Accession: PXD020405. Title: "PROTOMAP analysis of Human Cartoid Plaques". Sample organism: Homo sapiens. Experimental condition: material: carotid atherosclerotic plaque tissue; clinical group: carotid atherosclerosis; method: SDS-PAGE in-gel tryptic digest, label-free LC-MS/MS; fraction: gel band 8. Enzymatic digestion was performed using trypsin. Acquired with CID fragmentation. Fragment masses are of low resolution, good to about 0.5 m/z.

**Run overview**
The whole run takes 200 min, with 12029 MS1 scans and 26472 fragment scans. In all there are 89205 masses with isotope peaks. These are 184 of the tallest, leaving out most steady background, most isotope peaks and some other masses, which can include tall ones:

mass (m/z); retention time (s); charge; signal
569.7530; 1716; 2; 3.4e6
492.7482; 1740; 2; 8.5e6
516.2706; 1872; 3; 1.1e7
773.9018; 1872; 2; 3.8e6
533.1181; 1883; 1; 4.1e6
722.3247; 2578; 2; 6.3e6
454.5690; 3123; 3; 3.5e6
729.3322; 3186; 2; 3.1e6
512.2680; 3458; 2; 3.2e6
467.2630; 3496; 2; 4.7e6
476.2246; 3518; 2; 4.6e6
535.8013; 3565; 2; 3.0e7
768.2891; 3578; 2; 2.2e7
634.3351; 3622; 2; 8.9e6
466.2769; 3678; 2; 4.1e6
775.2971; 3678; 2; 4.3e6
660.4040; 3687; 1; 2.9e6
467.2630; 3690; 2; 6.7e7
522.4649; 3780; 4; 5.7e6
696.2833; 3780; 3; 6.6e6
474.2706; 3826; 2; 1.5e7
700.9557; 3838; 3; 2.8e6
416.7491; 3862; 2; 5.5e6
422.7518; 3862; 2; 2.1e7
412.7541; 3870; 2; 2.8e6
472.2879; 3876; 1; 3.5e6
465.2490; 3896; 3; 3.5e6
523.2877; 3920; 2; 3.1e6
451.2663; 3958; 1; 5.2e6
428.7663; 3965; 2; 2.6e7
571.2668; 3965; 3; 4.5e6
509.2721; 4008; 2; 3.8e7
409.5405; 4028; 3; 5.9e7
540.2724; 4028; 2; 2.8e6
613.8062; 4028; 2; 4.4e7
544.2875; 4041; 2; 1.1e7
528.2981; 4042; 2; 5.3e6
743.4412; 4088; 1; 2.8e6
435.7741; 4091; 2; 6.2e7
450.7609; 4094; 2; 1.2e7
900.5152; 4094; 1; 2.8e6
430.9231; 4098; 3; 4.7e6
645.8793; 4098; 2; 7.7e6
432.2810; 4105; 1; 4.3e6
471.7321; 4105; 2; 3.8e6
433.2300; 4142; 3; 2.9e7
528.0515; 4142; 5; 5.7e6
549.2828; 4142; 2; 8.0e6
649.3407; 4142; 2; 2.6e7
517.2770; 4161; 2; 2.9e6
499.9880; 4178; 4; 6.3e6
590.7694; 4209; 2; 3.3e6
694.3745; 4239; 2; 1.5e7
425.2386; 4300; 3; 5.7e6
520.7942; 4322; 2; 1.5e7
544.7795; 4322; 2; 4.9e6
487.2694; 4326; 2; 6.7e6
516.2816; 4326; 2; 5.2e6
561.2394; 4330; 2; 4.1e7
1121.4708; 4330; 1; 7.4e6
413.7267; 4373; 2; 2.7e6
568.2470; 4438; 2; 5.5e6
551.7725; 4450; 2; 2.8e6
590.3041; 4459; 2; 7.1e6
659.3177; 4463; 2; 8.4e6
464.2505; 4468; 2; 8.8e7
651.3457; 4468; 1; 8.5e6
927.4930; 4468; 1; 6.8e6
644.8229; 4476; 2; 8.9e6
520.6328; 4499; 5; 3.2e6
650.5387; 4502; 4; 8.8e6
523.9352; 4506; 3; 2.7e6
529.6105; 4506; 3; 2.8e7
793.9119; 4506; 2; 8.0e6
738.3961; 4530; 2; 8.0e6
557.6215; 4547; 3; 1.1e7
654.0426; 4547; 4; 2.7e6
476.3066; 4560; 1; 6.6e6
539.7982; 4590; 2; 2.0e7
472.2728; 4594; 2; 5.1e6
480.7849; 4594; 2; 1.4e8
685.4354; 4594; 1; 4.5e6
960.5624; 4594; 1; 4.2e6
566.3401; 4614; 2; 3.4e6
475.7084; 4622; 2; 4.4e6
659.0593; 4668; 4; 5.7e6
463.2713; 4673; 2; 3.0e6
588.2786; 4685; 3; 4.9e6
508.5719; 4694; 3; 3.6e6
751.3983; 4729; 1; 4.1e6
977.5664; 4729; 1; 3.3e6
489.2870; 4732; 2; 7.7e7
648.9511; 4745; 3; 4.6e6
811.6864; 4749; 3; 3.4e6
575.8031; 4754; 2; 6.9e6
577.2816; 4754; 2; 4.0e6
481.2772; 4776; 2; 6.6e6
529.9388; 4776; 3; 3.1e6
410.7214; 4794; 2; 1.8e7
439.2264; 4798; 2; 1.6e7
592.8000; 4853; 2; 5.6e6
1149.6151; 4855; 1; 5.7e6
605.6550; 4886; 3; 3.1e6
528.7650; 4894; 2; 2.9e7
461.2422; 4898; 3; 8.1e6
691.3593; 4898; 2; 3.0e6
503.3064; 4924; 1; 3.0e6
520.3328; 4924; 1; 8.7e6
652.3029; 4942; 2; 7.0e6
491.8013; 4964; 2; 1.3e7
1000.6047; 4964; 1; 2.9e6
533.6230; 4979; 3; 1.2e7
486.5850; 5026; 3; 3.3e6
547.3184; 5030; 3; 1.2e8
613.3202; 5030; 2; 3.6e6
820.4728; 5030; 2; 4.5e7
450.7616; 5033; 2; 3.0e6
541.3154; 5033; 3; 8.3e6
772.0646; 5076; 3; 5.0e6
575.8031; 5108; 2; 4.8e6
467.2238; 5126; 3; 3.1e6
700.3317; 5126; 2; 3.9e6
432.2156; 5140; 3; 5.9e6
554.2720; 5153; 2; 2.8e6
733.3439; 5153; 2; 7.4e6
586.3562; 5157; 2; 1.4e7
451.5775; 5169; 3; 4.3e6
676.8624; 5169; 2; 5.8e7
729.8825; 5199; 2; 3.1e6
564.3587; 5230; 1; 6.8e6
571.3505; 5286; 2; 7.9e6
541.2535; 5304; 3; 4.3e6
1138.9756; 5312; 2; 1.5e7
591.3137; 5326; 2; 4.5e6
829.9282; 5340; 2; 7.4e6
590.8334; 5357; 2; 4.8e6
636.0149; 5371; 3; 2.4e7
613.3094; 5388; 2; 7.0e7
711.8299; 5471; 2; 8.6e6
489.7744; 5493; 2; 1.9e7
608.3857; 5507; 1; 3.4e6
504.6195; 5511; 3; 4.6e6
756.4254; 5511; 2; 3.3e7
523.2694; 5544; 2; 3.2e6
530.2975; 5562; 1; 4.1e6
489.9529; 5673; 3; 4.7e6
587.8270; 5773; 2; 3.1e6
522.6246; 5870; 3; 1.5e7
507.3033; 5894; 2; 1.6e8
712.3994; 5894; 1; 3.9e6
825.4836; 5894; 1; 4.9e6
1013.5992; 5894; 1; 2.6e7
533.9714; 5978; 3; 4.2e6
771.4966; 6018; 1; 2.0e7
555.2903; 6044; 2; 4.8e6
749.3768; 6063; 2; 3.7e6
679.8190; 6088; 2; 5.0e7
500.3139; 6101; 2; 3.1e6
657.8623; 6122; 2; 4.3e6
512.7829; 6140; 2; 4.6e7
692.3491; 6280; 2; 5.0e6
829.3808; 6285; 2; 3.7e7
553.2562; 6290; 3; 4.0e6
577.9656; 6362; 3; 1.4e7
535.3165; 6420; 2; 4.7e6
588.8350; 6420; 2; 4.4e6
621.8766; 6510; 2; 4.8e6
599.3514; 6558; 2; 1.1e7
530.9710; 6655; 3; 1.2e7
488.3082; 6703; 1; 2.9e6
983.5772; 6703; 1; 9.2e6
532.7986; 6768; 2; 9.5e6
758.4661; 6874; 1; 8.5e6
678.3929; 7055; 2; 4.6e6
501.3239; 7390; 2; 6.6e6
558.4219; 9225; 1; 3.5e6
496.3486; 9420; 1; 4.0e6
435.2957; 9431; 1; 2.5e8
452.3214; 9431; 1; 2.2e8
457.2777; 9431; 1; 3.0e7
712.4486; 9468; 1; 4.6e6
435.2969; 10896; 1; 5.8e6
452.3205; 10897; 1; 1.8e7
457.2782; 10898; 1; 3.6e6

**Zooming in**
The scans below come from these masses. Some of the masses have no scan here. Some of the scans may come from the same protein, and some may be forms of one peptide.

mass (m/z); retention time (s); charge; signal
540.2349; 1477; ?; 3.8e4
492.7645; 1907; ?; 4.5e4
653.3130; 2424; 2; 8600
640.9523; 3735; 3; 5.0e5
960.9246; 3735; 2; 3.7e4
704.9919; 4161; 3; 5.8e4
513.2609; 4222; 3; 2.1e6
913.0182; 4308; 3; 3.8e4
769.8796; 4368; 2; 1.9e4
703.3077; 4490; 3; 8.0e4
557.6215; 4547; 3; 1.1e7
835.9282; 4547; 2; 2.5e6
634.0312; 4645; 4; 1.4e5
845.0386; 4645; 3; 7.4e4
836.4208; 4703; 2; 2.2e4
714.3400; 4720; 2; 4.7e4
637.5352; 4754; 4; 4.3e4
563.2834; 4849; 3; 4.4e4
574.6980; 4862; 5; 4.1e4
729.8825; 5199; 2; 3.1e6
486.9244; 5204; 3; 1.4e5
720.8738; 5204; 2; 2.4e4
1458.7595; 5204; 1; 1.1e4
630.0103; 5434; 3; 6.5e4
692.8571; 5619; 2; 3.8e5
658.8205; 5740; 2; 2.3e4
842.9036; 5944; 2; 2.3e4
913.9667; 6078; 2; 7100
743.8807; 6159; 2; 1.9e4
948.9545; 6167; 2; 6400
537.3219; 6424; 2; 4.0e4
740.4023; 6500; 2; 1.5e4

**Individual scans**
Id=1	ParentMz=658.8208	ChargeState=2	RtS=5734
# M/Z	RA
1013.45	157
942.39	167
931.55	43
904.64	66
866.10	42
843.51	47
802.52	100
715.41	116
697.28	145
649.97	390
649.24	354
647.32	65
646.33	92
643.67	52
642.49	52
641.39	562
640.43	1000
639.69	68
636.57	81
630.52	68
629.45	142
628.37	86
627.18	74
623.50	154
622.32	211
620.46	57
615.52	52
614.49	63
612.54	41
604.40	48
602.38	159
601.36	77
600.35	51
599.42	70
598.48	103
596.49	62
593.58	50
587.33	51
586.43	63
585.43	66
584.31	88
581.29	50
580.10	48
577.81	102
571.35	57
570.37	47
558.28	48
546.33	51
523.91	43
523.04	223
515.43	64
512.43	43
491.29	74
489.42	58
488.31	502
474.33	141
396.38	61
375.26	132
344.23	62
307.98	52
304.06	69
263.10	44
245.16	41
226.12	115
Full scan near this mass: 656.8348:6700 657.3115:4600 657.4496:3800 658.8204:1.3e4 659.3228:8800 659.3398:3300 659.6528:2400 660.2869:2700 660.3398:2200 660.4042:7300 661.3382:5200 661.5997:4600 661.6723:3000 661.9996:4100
Annotated peaks:
precursor-H2O++: 649.97
b8: 942.39
y5: 602.38
b9: 1013.45
b6-H2O: 697.28
y4: 474.33
y3: 375.26
b6 or y6: 715.41
y7: 802.52
b5-H2O: 584.31
b7: 843.51
y8: 931.55
Best hit: (fo)-ELDESLQVAER
Confidence: 85%
Protein: Clusterin (CLU, P10909)

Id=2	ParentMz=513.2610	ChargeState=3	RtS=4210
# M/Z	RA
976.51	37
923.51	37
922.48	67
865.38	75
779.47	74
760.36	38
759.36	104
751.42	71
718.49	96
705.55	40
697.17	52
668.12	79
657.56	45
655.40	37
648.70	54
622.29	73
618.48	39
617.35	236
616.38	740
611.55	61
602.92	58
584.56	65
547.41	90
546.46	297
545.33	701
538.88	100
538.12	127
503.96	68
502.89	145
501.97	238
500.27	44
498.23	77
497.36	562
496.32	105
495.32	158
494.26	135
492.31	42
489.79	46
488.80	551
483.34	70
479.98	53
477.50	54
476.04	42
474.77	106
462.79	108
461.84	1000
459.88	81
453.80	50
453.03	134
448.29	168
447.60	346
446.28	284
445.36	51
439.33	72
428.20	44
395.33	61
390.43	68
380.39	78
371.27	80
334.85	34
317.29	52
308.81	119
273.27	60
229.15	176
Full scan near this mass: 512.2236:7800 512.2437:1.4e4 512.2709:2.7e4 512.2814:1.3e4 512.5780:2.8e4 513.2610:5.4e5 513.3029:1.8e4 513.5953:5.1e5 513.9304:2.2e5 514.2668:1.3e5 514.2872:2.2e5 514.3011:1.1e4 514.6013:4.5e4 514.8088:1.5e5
Annotated peaks:
b7++: 461.84
y6: 616.38
y5: 545.33
b8++: 497.36
y8++: 447.60
y5 isotope: 546.46
y4: 446.28
y6 isotope: 617.35
b9-H2O++ or b9-NH3++: 538.12
y6++: 308.81
b6: 759.36
b3: 371.27
b6++: 380.39
y7: 779.47
y7++: 390.43
b7: 922.48
y3: 317.29
y12++: 705.55
b6 isotope: 760.36
b7 isotope: 923.51
Best hit: KLENC(cam)NYAVELGK
Confidence: 75%
Also possible: KIENC(cam)NYAVELGK (25%)
Protein: Plastin-3 (PLS3, P13797) (or a close relative)

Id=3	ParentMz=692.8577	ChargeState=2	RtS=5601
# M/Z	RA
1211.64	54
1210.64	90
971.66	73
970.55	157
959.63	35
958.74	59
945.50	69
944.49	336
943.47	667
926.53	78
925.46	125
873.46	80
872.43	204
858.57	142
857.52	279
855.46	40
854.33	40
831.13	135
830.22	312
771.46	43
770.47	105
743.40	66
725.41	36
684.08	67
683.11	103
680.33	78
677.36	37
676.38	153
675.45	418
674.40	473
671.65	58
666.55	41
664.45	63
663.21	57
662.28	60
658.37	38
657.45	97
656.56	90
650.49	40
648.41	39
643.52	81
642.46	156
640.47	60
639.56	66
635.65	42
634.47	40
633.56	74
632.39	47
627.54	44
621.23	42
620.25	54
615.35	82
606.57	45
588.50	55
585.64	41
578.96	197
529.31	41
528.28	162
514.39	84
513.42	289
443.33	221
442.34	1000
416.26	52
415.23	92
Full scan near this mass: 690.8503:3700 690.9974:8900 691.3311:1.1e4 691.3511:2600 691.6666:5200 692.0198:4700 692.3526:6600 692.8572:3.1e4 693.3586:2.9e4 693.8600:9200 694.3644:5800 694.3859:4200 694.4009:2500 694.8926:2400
Annotated peaks:
y4: 442.34
b9: 943.47
b9 isotope: 944.49
y5: 513.42
y8: 857.52
y4 isotope: 443.33
b8: 872.43
y11++: 578.96
b5: 528.28
y9: 970.55
y6: 642.46
y8 isotope: 858.57
b9-H2O: 925.46
y7: 770.47
b4: 415.23
b12: 1210.64
y5 isotope: 514.39
b6: 615.35
y6 isotope: 643.52
b8 isotope: 873.46
y9 isotope: 971.66
b7: 743.40
b12 isotope: 1211.64
y7 isotope: 771.46
b5 isotope: 529.31
b8-NH3: 855.46
b7-H2O: 725.41
Best hit: DLGELSQEAPGLR
Confidence: 99%
Protein: Pleckstrin homology domain-containing family O member 2 (PLEKHO2, Q8TD55)

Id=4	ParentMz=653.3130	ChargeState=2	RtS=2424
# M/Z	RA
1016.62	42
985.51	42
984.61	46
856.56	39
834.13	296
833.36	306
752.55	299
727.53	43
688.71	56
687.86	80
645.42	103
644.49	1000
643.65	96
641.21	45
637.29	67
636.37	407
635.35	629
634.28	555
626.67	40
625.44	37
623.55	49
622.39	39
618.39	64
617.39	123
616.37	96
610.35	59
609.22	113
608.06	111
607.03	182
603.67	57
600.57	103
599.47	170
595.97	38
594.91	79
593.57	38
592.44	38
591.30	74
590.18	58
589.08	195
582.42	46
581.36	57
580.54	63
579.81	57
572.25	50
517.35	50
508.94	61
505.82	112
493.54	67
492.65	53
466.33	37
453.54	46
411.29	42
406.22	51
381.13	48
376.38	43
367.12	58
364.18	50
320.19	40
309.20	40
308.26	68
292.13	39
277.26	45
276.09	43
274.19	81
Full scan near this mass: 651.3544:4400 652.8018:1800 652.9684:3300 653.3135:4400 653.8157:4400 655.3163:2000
Annotated peaks:
precursor-H2O++: 644.49
y9++: 589.08
y5: 599.47
y2: 276.09
y6: 727.53
y8: 1016.62
y7: 856.56
Best hit: EC(cam)C(cam)EKPLLEK
Confidence: 85%
Protein: Albumin (ALB, P02768)

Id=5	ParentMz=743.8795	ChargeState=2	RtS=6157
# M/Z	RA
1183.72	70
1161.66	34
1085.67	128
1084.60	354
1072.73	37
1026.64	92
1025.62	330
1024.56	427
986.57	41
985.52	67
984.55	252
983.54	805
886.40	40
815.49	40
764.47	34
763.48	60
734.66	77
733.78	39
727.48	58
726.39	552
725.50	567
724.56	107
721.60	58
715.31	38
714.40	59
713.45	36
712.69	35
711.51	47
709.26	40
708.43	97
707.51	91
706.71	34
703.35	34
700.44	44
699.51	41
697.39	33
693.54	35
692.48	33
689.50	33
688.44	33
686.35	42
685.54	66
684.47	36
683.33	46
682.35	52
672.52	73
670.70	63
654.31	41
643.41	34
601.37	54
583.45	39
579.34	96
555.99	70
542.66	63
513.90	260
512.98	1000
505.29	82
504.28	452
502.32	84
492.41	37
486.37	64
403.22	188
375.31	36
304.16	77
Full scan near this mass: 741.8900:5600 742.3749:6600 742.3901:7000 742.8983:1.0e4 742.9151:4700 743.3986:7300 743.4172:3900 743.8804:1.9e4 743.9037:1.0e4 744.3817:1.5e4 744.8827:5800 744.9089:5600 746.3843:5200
Annotated peaks:
y10: 983.54
b4: 504.28
y11: 1084.60
y10 isotope: 984.55
b3: 403.22
y11 isotope: 1085.67
y5: 502.32
b4 isotope: 505.29
b2: 304.16
y12: 1183.72
b9: 985.52
b4-H2O: 486.37
y7-H2O: 682.35
y7: 700.44
b9 isotope: 986.57
b6-H2O: 654.31
y8: 815.49
y10++: 492.41
a3: 375.31
Best hit: (fo)-QFVTPADVVSGNPK
Confidence: 90%
Protein: Plastin-3 (PLS3, P13797) (or a close relative)

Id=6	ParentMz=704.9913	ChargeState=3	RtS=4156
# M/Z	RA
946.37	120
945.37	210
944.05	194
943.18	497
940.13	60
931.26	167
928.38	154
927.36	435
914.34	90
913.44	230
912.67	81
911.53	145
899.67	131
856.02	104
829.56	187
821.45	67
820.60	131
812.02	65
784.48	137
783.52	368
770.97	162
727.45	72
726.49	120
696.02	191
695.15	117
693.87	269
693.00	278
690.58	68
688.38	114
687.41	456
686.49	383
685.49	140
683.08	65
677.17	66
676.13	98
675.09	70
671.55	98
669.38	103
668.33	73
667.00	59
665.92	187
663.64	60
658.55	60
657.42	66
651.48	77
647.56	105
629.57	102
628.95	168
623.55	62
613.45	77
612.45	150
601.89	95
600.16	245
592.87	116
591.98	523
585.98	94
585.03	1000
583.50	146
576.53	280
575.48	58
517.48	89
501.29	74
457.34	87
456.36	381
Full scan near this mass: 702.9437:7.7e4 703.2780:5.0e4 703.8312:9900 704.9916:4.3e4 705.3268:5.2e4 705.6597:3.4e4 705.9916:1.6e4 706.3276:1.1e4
Annotated peaks:
y11++: 585.03
y17++: 943.18
b17++ or b8-H2O: 927.36
y4: 456.36
y8: 783.52
b8: 945.37
b15++: 829.56
b11++: 665.92
y6: 612.45
y9: 911.53
y8 isotope: 784.48
y16++: 899.67
y7: 726.49
b8 isotope: 946.37
y15++: 856.02
b10++: 601.89
y4 isotope: 457.34
y9 isotope: 912.67
y6 isotope: 613.45
y7 isotope: 727.45
Best hit: EVSSC(pam)HC(cam)APC(cam)QGNGVPVLK
Confidence: 70%
Protein: Complement component C8 beta chain (C8B, P07358), if the peptide is right

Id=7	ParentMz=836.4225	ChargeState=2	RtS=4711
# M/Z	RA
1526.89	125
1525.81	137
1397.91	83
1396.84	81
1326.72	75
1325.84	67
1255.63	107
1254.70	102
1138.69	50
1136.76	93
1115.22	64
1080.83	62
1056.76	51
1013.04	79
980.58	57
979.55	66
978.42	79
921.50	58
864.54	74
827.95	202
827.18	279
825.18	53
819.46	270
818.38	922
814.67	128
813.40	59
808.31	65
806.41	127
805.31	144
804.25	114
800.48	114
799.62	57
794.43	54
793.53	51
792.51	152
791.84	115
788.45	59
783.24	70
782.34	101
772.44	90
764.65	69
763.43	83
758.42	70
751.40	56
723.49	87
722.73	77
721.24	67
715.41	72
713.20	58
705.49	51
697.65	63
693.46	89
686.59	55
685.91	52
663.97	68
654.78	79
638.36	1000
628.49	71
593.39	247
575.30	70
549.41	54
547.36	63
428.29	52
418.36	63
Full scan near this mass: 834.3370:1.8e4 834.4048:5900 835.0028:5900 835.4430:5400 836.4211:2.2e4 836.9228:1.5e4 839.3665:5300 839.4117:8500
Annotated peaks:
y10++: 593.39
b14: 1525.81
b14 isotope: 1526.89
b11: 1255.63
y6: 693.46
a7: 723.49
b13: 1397.91
b14++: 763.43
b12: 1326.72
b8: 864.54
y8: 921.50
b7: 751.40
Best hit: AATSRYTLN(deam)FEAAQK
Confidence: 75%
Also possible: AATSRYTLNFEAAQ(deam)K (20%)
Protein: Versican core protein (VCAN, P13611)

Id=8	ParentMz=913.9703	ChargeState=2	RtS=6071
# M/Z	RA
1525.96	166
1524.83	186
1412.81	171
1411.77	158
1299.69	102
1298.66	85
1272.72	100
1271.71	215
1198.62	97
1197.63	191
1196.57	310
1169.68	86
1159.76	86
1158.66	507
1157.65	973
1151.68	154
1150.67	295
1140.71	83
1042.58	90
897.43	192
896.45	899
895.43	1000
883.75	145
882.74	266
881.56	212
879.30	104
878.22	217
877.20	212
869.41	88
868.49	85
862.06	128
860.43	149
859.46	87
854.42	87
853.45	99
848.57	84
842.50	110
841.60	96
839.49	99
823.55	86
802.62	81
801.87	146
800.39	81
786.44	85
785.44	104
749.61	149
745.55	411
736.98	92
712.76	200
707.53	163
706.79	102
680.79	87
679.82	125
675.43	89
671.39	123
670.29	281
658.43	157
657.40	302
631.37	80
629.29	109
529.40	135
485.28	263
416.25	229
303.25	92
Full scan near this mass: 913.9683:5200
Annotated peaks:
b8: 895.43
y9: 1157.65
y9 isotope: 1158.66
y12++: 745.55
y5: 657.40
b6: 670.29
b4: 485.28
y3: 416.25
y10: 1271.71
b13: 1524.83
b12 isotope: 1412.81
b13 isotope: 1525.96
b12: 1411.77
y5 isotope: 658.43
y4: 529.40
b6 isotope: 671.39
y6: 785.44
y10 isotope: 1272.72
y2: 303.25
b9: 1042.58
b11: 1298.66
Best hit: (pyro)-QLIM(ox)ANPQM(ox)QQLIQR
Confidence: 99%
Protein: Ubiquilin-1 (UBQLN1, Q9UMX0) (or a close relative)

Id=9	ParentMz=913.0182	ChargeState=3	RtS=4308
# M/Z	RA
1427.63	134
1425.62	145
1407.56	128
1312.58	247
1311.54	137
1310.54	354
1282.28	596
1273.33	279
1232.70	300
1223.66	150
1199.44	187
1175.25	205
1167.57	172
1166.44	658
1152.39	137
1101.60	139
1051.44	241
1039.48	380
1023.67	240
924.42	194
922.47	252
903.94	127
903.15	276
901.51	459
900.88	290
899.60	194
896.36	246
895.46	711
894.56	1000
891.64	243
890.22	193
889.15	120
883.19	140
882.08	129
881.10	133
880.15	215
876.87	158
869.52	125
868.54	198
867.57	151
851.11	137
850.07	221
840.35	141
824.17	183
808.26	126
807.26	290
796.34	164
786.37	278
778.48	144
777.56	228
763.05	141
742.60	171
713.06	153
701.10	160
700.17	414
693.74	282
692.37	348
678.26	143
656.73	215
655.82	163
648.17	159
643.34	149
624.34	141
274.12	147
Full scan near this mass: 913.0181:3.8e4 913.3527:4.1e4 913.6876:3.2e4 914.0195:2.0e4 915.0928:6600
Annotated peaks:
y9: 1166.44
b22++: 1282.28
b9: 1039.48
y11: 1310.54
y5: 692.37
b21++: 1232.70
y6: 807.26
b14++: 786.37
y7: 922.47
b11: 1312.58
y8: 1051.44
b18++: 1023.67
b14-H2O++: 777.56
y14++: 850.07
b11++: 656.73
b20++: 1175.25
b8: 924.42
b16-H2O++: 899.60
b10: 1199.44
y9 isotope: 1167.57
b7: 796.34
y11++: 655.82
b21-H2O++: 1223.66
y2: 274.12
y12: 1425.62
b5: 624.34
b19-H2O++: 1101.60
y11 isotope: 1311.54
b12: 1427.63
y12-H2O: 1407.56
y6 isotope: 808.26
Best hit: HLVC(cam)NGDQDC(cam)LDGSDEDDC(pam)EDVR
Confidence: 70%
Protein: Complement component C8 alpha chain (C8A, P07357), if the peptide is right

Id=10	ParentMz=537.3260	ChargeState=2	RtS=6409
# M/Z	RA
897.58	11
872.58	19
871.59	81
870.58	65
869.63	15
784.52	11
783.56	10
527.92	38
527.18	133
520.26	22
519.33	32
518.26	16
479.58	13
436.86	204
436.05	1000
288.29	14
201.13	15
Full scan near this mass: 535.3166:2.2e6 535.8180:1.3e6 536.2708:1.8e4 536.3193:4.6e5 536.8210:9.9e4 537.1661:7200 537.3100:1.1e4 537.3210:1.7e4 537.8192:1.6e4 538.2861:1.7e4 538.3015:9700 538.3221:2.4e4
Annotated peaks:
y7++: 436.05
y7: 871.59
a8: 870.58
precursor-H2O++: 527.92
y7 isotope: 872.58
Best hit: NSSLRALRR via the M+1 peak
Confidence: 45%
Protein: Sorbin and SH3 domain-containing protein 2 (SORBS2, O94875), if the peptide is right

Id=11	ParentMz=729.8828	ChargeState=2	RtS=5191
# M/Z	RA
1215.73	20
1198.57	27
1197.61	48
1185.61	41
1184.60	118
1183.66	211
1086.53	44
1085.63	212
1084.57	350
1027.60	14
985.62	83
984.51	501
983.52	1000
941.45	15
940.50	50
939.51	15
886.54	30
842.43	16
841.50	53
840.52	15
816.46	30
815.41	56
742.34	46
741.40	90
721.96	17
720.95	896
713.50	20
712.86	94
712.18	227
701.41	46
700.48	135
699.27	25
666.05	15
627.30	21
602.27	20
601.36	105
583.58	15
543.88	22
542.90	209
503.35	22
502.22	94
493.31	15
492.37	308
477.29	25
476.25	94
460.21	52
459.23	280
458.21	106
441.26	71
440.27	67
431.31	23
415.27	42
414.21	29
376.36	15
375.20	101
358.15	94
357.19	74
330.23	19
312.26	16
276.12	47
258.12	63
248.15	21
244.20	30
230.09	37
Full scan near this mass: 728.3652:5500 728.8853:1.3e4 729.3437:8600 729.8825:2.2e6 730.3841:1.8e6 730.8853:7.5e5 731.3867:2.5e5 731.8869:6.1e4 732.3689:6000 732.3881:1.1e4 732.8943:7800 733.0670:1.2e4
Compared with scan 5, the neutral mass is about 27.99 Da lighter. Shared peaks include scan 5's y5, y7, y8, y10, y10++, y11 and y12. Shifted by that mass: scan 5's b2 to 276.12, b3 to 375.20, b4 to 476.25.
Annotated peaks:
y10: 983.52
precursor-H2O++: 720.95
y10 isotope: 984.51
y11: 1084.57
y10++: 492.37
b4-NH3: 459.23
y11 isotope: 1085.63
y12: 1183.66
y11++: 542.90
y7: 700.48
y12 isotope: 1184.60
b4-H2O: 458.21
y6: 601.36
b3: 375.20
b3-NH3 or y3: 358.15
b4: 476.25
y5: 502.22
b7-H2O: 741.40
b3-H2O: 357.19
b2-H2O: 258.12
y8: 815.41
b8-NH3: 841.50
b4-NH3 isotope: 460.21
b9-NH3: 940.50
b12-H2O: 1197.61
b2: 276.12
y7 isotope: 701.41
y4: 415.27
y2: 244.20
y9: 886.54
y8 isotope: 816.46
b4 isotope: 477.29
y5 isotope: 503.35
a2: 248.15
b6-NH3: 627.30
y6 isotope: 602.27
b8-NH3 isotope: 842.43
b9-H2O: 939.51
b9-NH3 isotope: 941.45
b3 isotope: 376.36
Best hit: QFVTPADVVSGNPK
Confidence: 99%
Protein: Plastin-3 (PLS3, P13797) (or a close relative)

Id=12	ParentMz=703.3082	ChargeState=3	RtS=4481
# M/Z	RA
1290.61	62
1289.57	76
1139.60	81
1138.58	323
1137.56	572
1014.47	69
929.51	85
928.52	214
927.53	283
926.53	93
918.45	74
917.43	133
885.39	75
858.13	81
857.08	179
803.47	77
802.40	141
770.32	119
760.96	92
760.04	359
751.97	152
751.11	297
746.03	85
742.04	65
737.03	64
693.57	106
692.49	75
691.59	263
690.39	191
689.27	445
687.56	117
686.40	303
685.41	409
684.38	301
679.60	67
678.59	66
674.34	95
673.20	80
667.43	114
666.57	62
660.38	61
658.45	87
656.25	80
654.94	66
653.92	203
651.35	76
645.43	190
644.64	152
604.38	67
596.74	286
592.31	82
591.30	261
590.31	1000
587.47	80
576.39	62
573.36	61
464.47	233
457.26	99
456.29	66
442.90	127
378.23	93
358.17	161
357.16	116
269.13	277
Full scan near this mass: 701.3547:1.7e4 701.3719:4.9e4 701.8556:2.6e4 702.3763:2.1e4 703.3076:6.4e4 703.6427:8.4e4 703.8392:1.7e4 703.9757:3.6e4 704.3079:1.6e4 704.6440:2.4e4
Annotated peaks: -
Best hit: unassigned

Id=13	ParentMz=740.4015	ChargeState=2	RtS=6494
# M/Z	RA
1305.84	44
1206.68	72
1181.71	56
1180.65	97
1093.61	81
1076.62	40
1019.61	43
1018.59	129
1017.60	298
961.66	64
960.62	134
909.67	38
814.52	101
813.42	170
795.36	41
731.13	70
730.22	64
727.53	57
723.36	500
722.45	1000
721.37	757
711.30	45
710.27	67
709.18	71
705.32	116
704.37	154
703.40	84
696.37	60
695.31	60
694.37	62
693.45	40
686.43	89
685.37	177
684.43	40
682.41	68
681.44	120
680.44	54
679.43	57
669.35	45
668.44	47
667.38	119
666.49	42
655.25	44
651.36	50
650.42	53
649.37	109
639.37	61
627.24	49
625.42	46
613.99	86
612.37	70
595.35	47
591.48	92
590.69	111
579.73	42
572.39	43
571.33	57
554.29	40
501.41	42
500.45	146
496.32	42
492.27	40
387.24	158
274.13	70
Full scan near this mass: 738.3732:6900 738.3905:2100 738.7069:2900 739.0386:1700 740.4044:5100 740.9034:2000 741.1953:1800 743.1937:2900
Annotated peaks:
y9: 1017.60
y6: 685.37
y7: 813.42
y3: 387.24
y4: 500.45
y8: 960.62
y9 isotope: 1018.59
b6: 667.38
b6-H2O: 649.37
y7 isotope: 814.52
y10: 1180.65
y6 isotope: 686.43
b10: 1093.61
b11: 1206.68
y2: 274.13
y8 isotope: 961.66
a6: 639.37
y5: 571.33
y10 isotope: 1181.71
b6-H2O isotope: 650.42
b12: 1305.84
y4 isotope: 501.41
b7: 795.36
b10-NH3: 1076.62
a5: 492.27
Best hit: LGEYGFQNALIVR
Confidence: 99%
Protein: Albumin (ALB, P02769, Bos taurus), a common contaminant

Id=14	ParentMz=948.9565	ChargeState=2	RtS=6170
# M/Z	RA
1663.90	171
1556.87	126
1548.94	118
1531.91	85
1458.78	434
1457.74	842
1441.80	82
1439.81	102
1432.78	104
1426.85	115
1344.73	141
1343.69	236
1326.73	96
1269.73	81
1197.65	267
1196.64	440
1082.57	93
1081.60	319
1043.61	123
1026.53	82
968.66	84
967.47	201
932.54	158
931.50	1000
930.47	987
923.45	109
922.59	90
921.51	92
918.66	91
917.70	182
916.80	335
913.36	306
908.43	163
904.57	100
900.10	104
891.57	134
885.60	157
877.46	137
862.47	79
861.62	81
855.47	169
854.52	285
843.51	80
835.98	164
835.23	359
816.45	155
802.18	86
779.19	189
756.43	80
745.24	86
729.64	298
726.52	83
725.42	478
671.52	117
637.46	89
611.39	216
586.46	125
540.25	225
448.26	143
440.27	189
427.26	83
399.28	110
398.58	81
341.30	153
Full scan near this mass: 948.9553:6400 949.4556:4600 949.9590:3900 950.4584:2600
Annotated peaks:
b8: 930.47
y12: 1457.74
y6: 725.42
y10: 1196.64
y12 isotope: 1458.78
y14++: 835.23
y9: 1081.60
y12++: 729.64
y7: 854.52
y10 isotope: 1197.65
y11: 1343.69
y5: 611.39
y8: 967.47
y13++: 779.19
b4: 440.27
b14: 1663.90
y7 isotope: 855.47
b7: 816.45
b3: 341.30
y4: 448.26
y11 isotope: 1344.73
y13: 1556.87
b9: 1043.61
b13: 1548.94
b12-NH3: 1432.78
y9 isotope: 1082.57
y8 isotope: 968.66
y6 isotope: 726.52
b9-NH3: 1026.53
b11-NH3: 1269.73
Best hit: LNLVNM(ox)N(deam)NIENYVDSK
Confidence: 85%
Also possible: LNLVNM(ox)NN(deam)IENYVDSK (15%)
Protein: Fibroleukin (FGL2, Q14314)

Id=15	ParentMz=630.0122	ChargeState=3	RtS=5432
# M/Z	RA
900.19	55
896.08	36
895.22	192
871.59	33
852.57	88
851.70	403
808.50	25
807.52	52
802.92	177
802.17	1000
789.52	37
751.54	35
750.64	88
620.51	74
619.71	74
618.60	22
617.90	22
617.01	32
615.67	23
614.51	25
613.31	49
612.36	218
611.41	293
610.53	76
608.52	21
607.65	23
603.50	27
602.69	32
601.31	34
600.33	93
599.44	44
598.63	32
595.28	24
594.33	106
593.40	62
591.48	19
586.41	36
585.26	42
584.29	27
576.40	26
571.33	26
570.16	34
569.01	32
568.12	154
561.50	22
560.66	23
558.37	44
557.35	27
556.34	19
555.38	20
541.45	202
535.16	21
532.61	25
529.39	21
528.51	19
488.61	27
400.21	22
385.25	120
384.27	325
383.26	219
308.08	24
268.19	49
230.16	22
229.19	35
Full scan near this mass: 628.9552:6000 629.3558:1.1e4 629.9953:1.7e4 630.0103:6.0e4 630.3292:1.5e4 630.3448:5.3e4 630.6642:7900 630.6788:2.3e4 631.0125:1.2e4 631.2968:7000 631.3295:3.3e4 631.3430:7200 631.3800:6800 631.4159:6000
Annotated peaks: -
Best hit: no peptide assigned

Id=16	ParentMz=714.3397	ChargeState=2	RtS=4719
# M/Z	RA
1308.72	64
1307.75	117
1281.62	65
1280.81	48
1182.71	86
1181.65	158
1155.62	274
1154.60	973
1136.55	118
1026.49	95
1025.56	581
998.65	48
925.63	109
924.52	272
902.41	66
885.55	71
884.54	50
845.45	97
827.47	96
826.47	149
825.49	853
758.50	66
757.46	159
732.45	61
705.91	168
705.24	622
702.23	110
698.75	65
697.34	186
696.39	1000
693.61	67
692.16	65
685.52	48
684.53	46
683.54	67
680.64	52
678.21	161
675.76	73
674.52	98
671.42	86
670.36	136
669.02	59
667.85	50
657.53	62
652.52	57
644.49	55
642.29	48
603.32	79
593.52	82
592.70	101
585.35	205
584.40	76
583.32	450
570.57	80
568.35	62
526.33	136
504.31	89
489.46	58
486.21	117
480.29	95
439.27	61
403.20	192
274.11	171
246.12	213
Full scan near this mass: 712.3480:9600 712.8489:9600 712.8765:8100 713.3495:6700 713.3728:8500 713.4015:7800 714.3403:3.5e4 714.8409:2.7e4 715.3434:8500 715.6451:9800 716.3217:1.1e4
Annotated peaks:
y6: 696.39
y10: 1154.60
y7: 825.49
precursor-H2O++: 705.24
y9: 1025.56
y5: 583.32
y10 isotope: 1155.62
y8: 924.52
a2: 246.12
b5-H2O: 585.35
b3: 403.20
y6 isotope: 697.34
b2: 274.11
y7 isotope: 826.47
y4: 526.33
y10-H2O: 1136.55
b4-H2O: 486.21
y8 isotope: 925.63
b7: 845.45
y9 isotope: 1026.49
b4: 504.31
b5: 603.32
y5 isotope: 584.40
b8: 902.41
b11: 1281.62
y3: 439.27
b6: 732.45
b8-H2O: 884.54
Best hit: C(pam)VETVELGSYEK
Confidence: 75%
Protein: Pleckstrin homology domain-containing family O member 2 (PLEKHO2, Q8TD55), if the peptide is right

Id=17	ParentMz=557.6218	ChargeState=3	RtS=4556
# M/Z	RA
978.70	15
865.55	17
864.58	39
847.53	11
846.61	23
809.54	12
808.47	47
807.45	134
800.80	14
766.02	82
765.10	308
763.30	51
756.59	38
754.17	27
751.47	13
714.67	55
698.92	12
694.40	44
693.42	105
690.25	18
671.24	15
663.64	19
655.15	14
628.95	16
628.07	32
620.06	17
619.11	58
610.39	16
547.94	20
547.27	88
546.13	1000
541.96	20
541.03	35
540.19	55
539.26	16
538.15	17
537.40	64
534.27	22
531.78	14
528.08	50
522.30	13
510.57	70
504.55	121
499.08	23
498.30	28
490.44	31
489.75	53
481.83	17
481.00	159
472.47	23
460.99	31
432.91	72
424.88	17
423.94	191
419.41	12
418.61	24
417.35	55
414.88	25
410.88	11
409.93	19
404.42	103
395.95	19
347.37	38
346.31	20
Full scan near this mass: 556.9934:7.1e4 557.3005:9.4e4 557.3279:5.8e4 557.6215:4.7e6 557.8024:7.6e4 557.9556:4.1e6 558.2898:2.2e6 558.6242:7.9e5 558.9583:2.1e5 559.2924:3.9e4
Annotated peaks:
y5: 546.13
y13++: 765.10
b8-H2O++: 423.94
b9-H2O++: 481.00
y7: 807.45
y13-H2O+++: 504.55
y6: 693.42
y7++: 404.42
y5 isotope: 547.27
b8++: 432.91
y12++: 714.67
y4: 417.35
y7 isotope: 808.47
y6 isotope: 694.40
b8: 864.58
b11++: 628.07
y8++: 460.99
y3: 346.31
b8 isotope: 865.55
Best hit: AATSRYTLNFEAAQK
Confidence: 99%
Protein: Versican core protein (VCAN, P13611)

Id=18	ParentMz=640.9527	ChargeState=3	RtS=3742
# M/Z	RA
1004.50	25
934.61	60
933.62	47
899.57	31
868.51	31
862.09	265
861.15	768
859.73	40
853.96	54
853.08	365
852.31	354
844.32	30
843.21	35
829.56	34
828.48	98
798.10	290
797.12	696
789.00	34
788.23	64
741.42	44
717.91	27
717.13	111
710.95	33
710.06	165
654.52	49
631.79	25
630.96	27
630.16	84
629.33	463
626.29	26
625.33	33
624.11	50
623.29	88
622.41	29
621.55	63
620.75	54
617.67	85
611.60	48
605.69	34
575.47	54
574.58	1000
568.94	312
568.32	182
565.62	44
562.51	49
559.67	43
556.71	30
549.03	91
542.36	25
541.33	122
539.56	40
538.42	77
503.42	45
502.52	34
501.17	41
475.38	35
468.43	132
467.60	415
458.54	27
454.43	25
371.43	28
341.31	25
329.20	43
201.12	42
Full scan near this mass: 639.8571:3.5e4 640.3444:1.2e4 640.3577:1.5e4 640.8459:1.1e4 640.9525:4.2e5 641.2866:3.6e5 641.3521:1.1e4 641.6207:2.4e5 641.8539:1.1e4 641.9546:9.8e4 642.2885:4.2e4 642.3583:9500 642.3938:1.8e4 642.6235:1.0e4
Annotated peaks:
y15+++: 574.58
y15++: 861.15
y14++: 797.12
y13++: 710.06
y5: 541.33
y8: 828.48
y16+++: 617.67
y6: 654.52
y7: 741.42
b3: 329.20
b2: 201.12
y8 isotope: 829.56
y9: 899.57
y5 isotope: 542.36
y3: 341.31
Best hit: AEQC(pam)C(cam)EETASSISLHGK
Confidence: 90%
Protein: Complement component C9 (C9, P02748)

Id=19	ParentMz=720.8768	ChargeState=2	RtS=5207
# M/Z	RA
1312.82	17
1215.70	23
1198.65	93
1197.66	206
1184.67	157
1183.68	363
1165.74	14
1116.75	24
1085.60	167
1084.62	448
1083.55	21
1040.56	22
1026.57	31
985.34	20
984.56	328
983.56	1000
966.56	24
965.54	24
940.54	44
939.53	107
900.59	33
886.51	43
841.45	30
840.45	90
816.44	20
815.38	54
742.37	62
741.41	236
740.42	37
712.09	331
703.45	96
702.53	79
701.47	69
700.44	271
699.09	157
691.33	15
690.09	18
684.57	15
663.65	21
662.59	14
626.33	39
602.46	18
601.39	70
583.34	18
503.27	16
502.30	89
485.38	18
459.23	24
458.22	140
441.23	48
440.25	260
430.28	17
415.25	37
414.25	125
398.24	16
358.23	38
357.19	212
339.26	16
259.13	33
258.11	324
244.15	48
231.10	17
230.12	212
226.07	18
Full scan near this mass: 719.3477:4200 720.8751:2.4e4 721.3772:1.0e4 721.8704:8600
Annotated peaks: -
Best hit: unknown

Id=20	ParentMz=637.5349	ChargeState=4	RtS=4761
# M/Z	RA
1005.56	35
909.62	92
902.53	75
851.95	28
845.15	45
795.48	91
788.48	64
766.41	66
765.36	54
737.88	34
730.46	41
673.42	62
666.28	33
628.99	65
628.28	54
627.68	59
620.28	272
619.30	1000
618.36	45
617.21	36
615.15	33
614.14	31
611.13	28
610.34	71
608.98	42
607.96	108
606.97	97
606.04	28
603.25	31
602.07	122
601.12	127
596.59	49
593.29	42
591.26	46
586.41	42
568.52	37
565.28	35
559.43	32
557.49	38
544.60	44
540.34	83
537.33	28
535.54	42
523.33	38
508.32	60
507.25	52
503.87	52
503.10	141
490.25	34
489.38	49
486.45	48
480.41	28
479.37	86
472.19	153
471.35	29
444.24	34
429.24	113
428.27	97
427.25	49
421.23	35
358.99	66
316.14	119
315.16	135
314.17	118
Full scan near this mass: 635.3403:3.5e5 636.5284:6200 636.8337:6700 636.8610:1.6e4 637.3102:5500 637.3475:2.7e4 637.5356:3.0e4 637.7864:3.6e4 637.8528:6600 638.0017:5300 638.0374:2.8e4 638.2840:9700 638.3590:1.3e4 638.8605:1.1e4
Annotated peaks:
a3: 315.16
y14+++: 606.97
y14++: 909.62
y12++: 795.48
y7++: 479.37
y10++: 673.42
y11++: 737.88
b4: 471.35
y13++: 851.95
Best hit: RGEQC(cam)VDIDEC(pam)TIPPYC(cam)HQR
Confidence: 90%
Protein: EGF-containing fibulin-like extracellular matrix protein 1 (EFEMP1, Q12805)

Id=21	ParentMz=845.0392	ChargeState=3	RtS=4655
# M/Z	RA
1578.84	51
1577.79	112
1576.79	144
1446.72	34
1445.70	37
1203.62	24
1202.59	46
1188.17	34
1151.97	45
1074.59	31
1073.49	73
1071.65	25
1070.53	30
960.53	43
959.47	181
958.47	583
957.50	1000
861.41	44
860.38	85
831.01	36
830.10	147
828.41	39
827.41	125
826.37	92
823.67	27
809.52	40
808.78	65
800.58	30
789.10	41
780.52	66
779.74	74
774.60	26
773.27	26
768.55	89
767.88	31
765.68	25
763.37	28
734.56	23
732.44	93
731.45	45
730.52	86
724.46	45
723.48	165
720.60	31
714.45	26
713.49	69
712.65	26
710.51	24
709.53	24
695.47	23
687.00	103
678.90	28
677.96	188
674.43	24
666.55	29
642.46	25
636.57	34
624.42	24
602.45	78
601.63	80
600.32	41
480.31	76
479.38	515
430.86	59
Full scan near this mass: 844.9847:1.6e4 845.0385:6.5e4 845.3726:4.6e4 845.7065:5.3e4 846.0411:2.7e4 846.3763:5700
Annotated peaks:
y7: 957.50
y7++: 479.38
b12-H2O++: 723.48
b13: 1576.79
b7-H2O: 827.41
b13 isotope: 1577.79
b12++: 732.44
b6: 730.52
y6: 860.38
b9: 1073.49
y6++: 430.86
b10: 1202.59
b6 isotope: 731.45
y6 isotope: 861.41
y4: 600.32
b9 isotope: 1074.59
y8: 1070.53
y10++: 666.55
y5: 763.37
y8 isotope: 1071.65
b10 isotope: 1203.62
Best hit: RGEQC(cam)VDIDEC(cam)TIPPYC(cam)HQR
Confidence: 90%
Protein: EGF-containing fibulin-like extracellular matrix protein 1 (EFEMP1, Q12805)

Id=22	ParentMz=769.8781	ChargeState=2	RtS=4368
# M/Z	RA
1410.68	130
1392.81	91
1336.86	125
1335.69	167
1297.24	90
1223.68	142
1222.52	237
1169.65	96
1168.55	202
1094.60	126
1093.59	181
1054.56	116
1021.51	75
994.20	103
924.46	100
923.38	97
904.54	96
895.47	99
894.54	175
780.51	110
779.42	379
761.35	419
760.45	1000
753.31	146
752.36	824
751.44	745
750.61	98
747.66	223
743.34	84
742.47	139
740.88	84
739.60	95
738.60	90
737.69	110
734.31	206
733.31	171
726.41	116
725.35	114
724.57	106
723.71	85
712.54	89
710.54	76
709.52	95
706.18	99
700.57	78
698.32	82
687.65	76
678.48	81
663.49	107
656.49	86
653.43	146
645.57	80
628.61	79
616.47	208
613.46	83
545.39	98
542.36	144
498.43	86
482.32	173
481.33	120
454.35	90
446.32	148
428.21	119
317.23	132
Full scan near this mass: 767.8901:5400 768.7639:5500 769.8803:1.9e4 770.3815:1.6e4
Annotated peaks:
b6: 760.45
y7: 779.42
b10: 1222.52
y6: 616.47
y10: 1168.55
b9: 1093.59
y8: 894.54
b11: 1335.69
y4: 446.32
b10 isotope: 1223.68
b6-H2O: 742.47
y3: 317.23
y12: 1410.68
b9 isotope: 1094.60
b11 isotope: 1336.86
y9: 1054.56
y7 isotope: 780.51
y8 isotope: 895.47
y5: 545.39
b7: 923.38
y10 isotope: 1169.65
Best hit: KLENC(cam)N(deam)YAVELGK
Confidence: 85%
Also possible: KIENC(cam)N(deam)YAVELGK (15%)
Protein: Plastin-3 (PLS3, P13797) (or a close relative)

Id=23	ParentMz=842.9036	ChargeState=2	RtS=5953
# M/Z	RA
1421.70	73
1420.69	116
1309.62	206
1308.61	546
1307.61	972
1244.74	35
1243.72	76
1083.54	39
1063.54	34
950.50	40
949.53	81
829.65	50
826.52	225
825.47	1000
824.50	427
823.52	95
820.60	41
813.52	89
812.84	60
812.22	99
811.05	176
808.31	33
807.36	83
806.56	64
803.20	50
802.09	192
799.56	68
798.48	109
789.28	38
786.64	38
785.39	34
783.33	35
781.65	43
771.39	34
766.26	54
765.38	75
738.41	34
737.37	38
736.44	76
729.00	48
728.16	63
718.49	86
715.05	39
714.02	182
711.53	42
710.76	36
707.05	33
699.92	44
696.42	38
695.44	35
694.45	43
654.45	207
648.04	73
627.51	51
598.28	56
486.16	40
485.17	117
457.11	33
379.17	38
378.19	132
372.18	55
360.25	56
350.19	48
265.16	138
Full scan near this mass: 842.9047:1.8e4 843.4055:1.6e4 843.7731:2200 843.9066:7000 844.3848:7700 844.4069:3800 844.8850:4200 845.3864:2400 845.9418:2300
Annotated peaks:
y11: 1307.61
y11 isotope: 1308.61
y11++: 654.45
b2: 265.16
b3: 378.19
y12: 1420.69
b6-H2O: 718.49
y8: 949.53
b6: 736.44
y12 isotope: 1421.70
b3-H2O: 360.25
a3: 350.19
y8 isotope: 950.50
b3 isotope: 379.17
b6 isotope: 737.37
y6: 738.41
y9: 1063.54
Best hit: (fo)-HVIPM(ox)NPNTDDLFK
Confidence: 35%
Protein: Plastin-3 (PLS3, P13797), if the peptide is right

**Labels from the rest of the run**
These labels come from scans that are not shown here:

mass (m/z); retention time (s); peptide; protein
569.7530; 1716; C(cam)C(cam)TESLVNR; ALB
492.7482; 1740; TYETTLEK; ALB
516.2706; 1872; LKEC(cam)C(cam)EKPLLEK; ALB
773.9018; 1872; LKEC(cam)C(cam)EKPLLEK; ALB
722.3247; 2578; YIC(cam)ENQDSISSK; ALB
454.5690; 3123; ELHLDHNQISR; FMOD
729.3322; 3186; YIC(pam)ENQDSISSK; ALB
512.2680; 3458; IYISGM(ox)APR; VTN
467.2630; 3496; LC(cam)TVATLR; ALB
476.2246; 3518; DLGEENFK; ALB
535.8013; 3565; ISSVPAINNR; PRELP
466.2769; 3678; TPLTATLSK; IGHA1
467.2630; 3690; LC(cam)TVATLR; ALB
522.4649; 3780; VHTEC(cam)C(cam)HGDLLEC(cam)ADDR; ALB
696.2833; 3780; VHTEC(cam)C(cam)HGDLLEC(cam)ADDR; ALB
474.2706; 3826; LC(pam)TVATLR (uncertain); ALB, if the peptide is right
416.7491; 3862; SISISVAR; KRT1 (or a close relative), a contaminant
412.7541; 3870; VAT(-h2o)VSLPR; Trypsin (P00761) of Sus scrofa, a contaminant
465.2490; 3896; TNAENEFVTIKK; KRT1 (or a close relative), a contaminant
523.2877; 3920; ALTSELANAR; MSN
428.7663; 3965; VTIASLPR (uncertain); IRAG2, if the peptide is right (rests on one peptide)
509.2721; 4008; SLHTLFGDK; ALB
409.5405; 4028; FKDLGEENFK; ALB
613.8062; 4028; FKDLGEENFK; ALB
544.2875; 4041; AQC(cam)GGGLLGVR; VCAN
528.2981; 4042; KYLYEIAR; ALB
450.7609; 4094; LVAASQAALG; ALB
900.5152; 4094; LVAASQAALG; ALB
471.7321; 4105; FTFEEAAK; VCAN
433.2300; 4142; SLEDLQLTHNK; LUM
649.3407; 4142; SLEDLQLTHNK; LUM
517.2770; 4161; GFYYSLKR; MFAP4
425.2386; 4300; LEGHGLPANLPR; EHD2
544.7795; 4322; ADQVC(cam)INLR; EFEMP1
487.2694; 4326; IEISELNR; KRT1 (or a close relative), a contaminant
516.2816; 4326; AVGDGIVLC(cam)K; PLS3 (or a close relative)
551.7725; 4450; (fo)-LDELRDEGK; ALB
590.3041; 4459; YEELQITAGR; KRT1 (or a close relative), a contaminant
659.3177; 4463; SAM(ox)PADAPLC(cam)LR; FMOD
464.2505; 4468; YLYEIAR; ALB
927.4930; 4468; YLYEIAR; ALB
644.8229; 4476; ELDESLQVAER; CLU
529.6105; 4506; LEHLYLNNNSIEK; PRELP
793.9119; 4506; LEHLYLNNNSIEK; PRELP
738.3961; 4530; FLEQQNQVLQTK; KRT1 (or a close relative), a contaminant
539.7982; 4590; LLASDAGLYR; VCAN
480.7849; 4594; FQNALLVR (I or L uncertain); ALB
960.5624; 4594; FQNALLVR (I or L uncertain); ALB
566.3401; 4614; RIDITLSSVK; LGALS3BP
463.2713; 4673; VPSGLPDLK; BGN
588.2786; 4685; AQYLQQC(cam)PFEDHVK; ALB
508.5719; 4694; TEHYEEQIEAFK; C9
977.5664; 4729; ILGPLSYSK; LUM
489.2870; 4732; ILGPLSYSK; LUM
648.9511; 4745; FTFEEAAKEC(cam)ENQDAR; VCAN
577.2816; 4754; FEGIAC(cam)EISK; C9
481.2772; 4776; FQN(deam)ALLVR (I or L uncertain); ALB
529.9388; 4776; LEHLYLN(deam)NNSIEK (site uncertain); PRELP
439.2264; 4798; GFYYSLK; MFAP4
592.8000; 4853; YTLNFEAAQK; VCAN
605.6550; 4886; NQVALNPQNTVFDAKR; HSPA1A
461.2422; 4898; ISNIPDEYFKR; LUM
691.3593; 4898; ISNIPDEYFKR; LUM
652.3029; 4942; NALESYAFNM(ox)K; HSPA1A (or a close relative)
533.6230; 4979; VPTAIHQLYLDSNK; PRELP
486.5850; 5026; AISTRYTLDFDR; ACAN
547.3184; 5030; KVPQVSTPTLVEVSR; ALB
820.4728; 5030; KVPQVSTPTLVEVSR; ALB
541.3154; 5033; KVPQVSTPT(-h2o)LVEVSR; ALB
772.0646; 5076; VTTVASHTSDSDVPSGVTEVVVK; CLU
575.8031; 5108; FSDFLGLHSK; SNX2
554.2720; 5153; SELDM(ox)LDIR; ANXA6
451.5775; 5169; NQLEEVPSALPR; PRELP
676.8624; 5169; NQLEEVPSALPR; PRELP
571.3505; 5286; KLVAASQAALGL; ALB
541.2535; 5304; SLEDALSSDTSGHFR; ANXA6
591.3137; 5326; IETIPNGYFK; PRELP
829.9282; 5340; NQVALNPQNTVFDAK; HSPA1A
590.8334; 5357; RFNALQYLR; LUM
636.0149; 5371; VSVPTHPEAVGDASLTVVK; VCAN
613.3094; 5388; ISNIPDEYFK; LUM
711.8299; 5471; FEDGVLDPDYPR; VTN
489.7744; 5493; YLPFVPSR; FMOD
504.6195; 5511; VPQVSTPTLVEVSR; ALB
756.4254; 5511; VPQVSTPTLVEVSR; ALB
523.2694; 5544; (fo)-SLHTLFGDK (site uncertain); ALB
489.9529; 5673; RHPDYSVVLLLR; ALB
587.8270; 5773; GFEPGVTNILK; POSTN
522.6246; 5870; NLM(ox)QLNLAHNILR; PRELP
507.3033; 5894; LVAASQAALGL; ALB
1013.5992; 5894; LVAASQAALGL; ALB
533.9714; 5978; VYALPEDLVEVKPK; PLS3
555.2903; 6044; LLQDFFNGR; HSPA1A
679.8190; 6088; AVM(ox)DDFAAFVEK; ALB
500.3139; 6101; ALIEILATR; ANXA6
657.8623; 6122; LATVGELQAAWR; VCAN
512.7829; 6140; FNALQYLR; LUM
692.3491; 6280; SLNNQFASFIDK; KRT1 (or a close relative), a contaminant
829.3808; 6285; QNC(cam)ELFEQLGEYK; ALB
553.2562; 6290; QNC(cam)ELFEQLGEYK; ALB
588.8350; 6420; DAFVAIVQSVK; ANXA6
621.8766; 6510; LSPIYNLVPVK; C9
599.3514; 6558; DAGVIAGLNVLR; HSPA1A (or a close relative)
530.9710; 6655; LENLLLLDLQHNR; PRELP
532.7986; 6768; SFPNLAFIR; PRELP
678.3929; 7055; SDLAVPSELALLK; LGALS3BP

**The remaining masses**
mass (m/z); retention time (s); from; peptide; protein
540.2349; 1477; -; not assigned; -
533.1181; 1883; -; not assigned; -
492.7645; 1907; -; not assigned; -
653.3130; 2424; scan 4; EC(cam)C(cam)EKPLLEK; ALB
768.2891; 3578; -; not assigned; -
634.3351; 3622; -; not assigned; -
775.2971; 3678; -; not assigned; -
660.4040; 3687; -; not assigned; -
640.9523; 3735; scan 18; AEQC(pam)C(cam)EETASSISLHGK; C9
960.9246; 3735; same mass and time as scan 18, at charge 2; AEQC(pam)C(cam)EETASSISLHGK; C9
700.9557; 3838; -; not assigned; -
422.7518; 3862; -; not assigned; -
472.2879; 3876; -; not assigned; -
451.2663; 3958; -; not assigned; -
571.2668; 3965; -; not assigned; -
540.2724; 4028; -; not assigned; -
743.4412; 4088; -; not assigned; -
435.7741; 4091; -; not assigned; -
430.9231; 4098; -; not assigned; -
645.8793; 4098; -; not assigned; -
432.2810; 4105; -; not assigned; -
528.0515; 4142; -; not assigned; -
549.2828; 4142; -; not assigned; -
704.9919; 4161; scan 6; EVSSC(pam)HC(cam)APC(cam)QGNGVPVLK (uncertain); C8B, if the peptide is right
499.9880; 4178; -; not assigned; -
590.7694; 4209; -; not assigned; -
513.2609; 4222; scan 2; KLENC(cam)NYAVELGK (I or L uncertain); PLS3 (or a close relative)
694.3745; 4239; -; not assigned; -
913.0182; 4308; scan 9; HLVC(cam)NGDQDC(cam)LDGSDEDDC(pam)EDVR (uncertain); C8A, if the peptide is right
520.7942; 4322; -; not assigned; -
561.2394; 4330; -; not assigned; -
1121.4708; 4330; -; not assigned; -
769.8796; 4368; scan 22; KLENC(cam)N(deam)YAVELGK; PLS3 (or a close relative)
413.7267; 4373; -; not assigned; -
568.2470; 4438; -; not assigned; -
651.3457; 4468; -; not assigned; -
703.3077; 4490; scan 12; not assigned; -
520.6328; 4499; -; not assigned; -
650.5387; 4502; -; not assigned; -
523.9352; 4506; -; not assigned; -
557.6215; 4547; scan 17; AATSRYTLNFEAAQK; VCAN
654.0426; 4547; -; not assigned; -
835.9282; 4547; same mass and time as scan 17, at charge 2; AATSRYTLNFEAAQK; VCAN
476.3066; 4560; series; probably a PEG-type polymer or detergent, one of a series 44.026 Da apart in neutral mass; -
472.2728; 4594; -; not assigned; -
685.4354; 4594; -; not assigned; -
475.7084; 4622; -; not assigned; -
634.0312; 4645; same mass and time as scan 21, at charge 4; RGEQC(cam)VDIDEC(cam)TIPPYC(cam)HQR; EFEMP1
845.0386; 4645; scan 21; RGEQC(cam)VDIDEC(cam)TIPPYC(cam)HQR; EFEMP1
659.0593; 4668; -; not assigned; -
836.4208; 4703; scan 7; AATSRYTLN(deam)FEAAQK (site uncertain); VCAN
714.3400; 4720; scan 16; C(pam)VETVELGSYEK (uncertain); PLEKHO2, if the peptide is right
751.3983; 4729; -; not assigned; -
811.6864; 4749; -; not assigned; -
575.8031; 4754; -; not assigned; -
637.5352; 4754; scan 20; RGEQC(cam)VDIDEC(pam)TIPPYC(cam)HQR; EFEMP1
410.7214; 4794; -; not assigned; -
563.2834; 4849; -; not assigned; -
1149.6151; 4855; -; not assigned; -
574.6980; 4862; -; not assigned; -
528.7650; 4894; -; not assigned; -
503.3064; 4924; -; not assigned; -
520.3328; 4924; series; probably a PEG-type polymer or detergent, one of a series 44.026 Da apart in neutral mass; -
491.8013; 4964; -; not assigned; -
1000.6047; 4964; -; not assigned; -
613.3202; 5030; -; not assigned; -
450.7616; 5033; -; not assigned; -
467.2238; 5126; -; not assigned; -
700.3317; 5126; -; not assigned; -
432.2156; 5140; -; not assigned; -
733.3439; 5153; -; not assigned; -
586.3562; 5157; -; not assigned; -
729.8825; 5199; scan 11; QFVTPADVVSGNPK; PLS3 (or a close relative)
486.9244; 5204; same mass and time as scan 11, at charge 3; QFVTPADVVSGNPK; PLS3 (or a close relative)
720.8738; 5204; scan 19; not assigned; -
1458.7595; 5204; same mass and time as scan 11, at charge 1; QFVTPADVVSGNPK; PLS3 (or a close relative)
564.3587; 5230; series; probably a PEG-type polymer or detergent, one of a series 44.026 Da apart in neutral mass; -
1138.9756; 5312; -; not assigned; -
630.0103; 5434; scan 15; not assigned; -
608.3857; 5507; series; probably a PEG-type polymer or detergent, one of a series 44.026 Da apart in neutral mass; -
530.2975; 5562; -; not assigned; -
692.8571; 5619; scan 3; DLGELSQEAPGLR; PLEKHO2
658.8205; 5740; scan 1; (fo)-ELDESLQVAER; CLU
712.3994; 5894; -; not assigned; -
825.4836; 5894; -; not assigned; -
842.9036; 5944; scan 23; (fo)-HVIPM(ox)NPNTDDLFK (only a guess); PLS3, if the peptide is right
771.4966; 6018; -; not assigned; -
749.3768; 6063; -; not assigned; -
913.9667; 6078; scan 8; (pyro)-QLIM(ox)ANPQM(ox)QQLIQR; UBQLN1 (or a close relative)
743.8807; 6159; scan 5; (fo)-QFVTPADVVSGNPK; PLS3 (or a close relative)
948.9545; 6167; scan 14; LNLVNM(ox)N(deam)NIENYVDSK (site uncertain); FGL2
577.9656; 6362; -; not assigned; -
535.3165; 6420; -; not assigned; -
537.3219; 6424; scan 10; NSSLRALRR via the M+1 peak (only a guess); SORBS2, if the peptide is right
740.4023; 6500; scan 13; LGEYGFQNALIVR; ALB of Bos taurus, a contaminant
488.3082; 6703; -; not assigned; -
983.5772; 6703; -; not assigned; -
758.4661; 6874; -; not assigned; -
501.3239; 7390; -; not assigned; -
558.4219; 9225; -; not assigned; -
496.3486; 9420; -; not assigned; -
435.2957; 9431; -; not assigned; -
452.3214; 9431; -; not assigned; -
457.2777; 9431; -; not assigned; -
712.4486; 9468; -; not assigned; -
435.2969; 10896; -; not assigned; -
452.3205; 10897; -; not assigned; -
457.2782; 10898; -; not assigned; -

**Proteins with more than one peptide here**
- Scans 2, 5, 11 and 22: 2 peptides of Plastin-3 (PLS3, P13797). These scans cover residues 351-364 and 459-471 of its 630 residues. Each could also come from a close relative. Scan 23 may belong here too.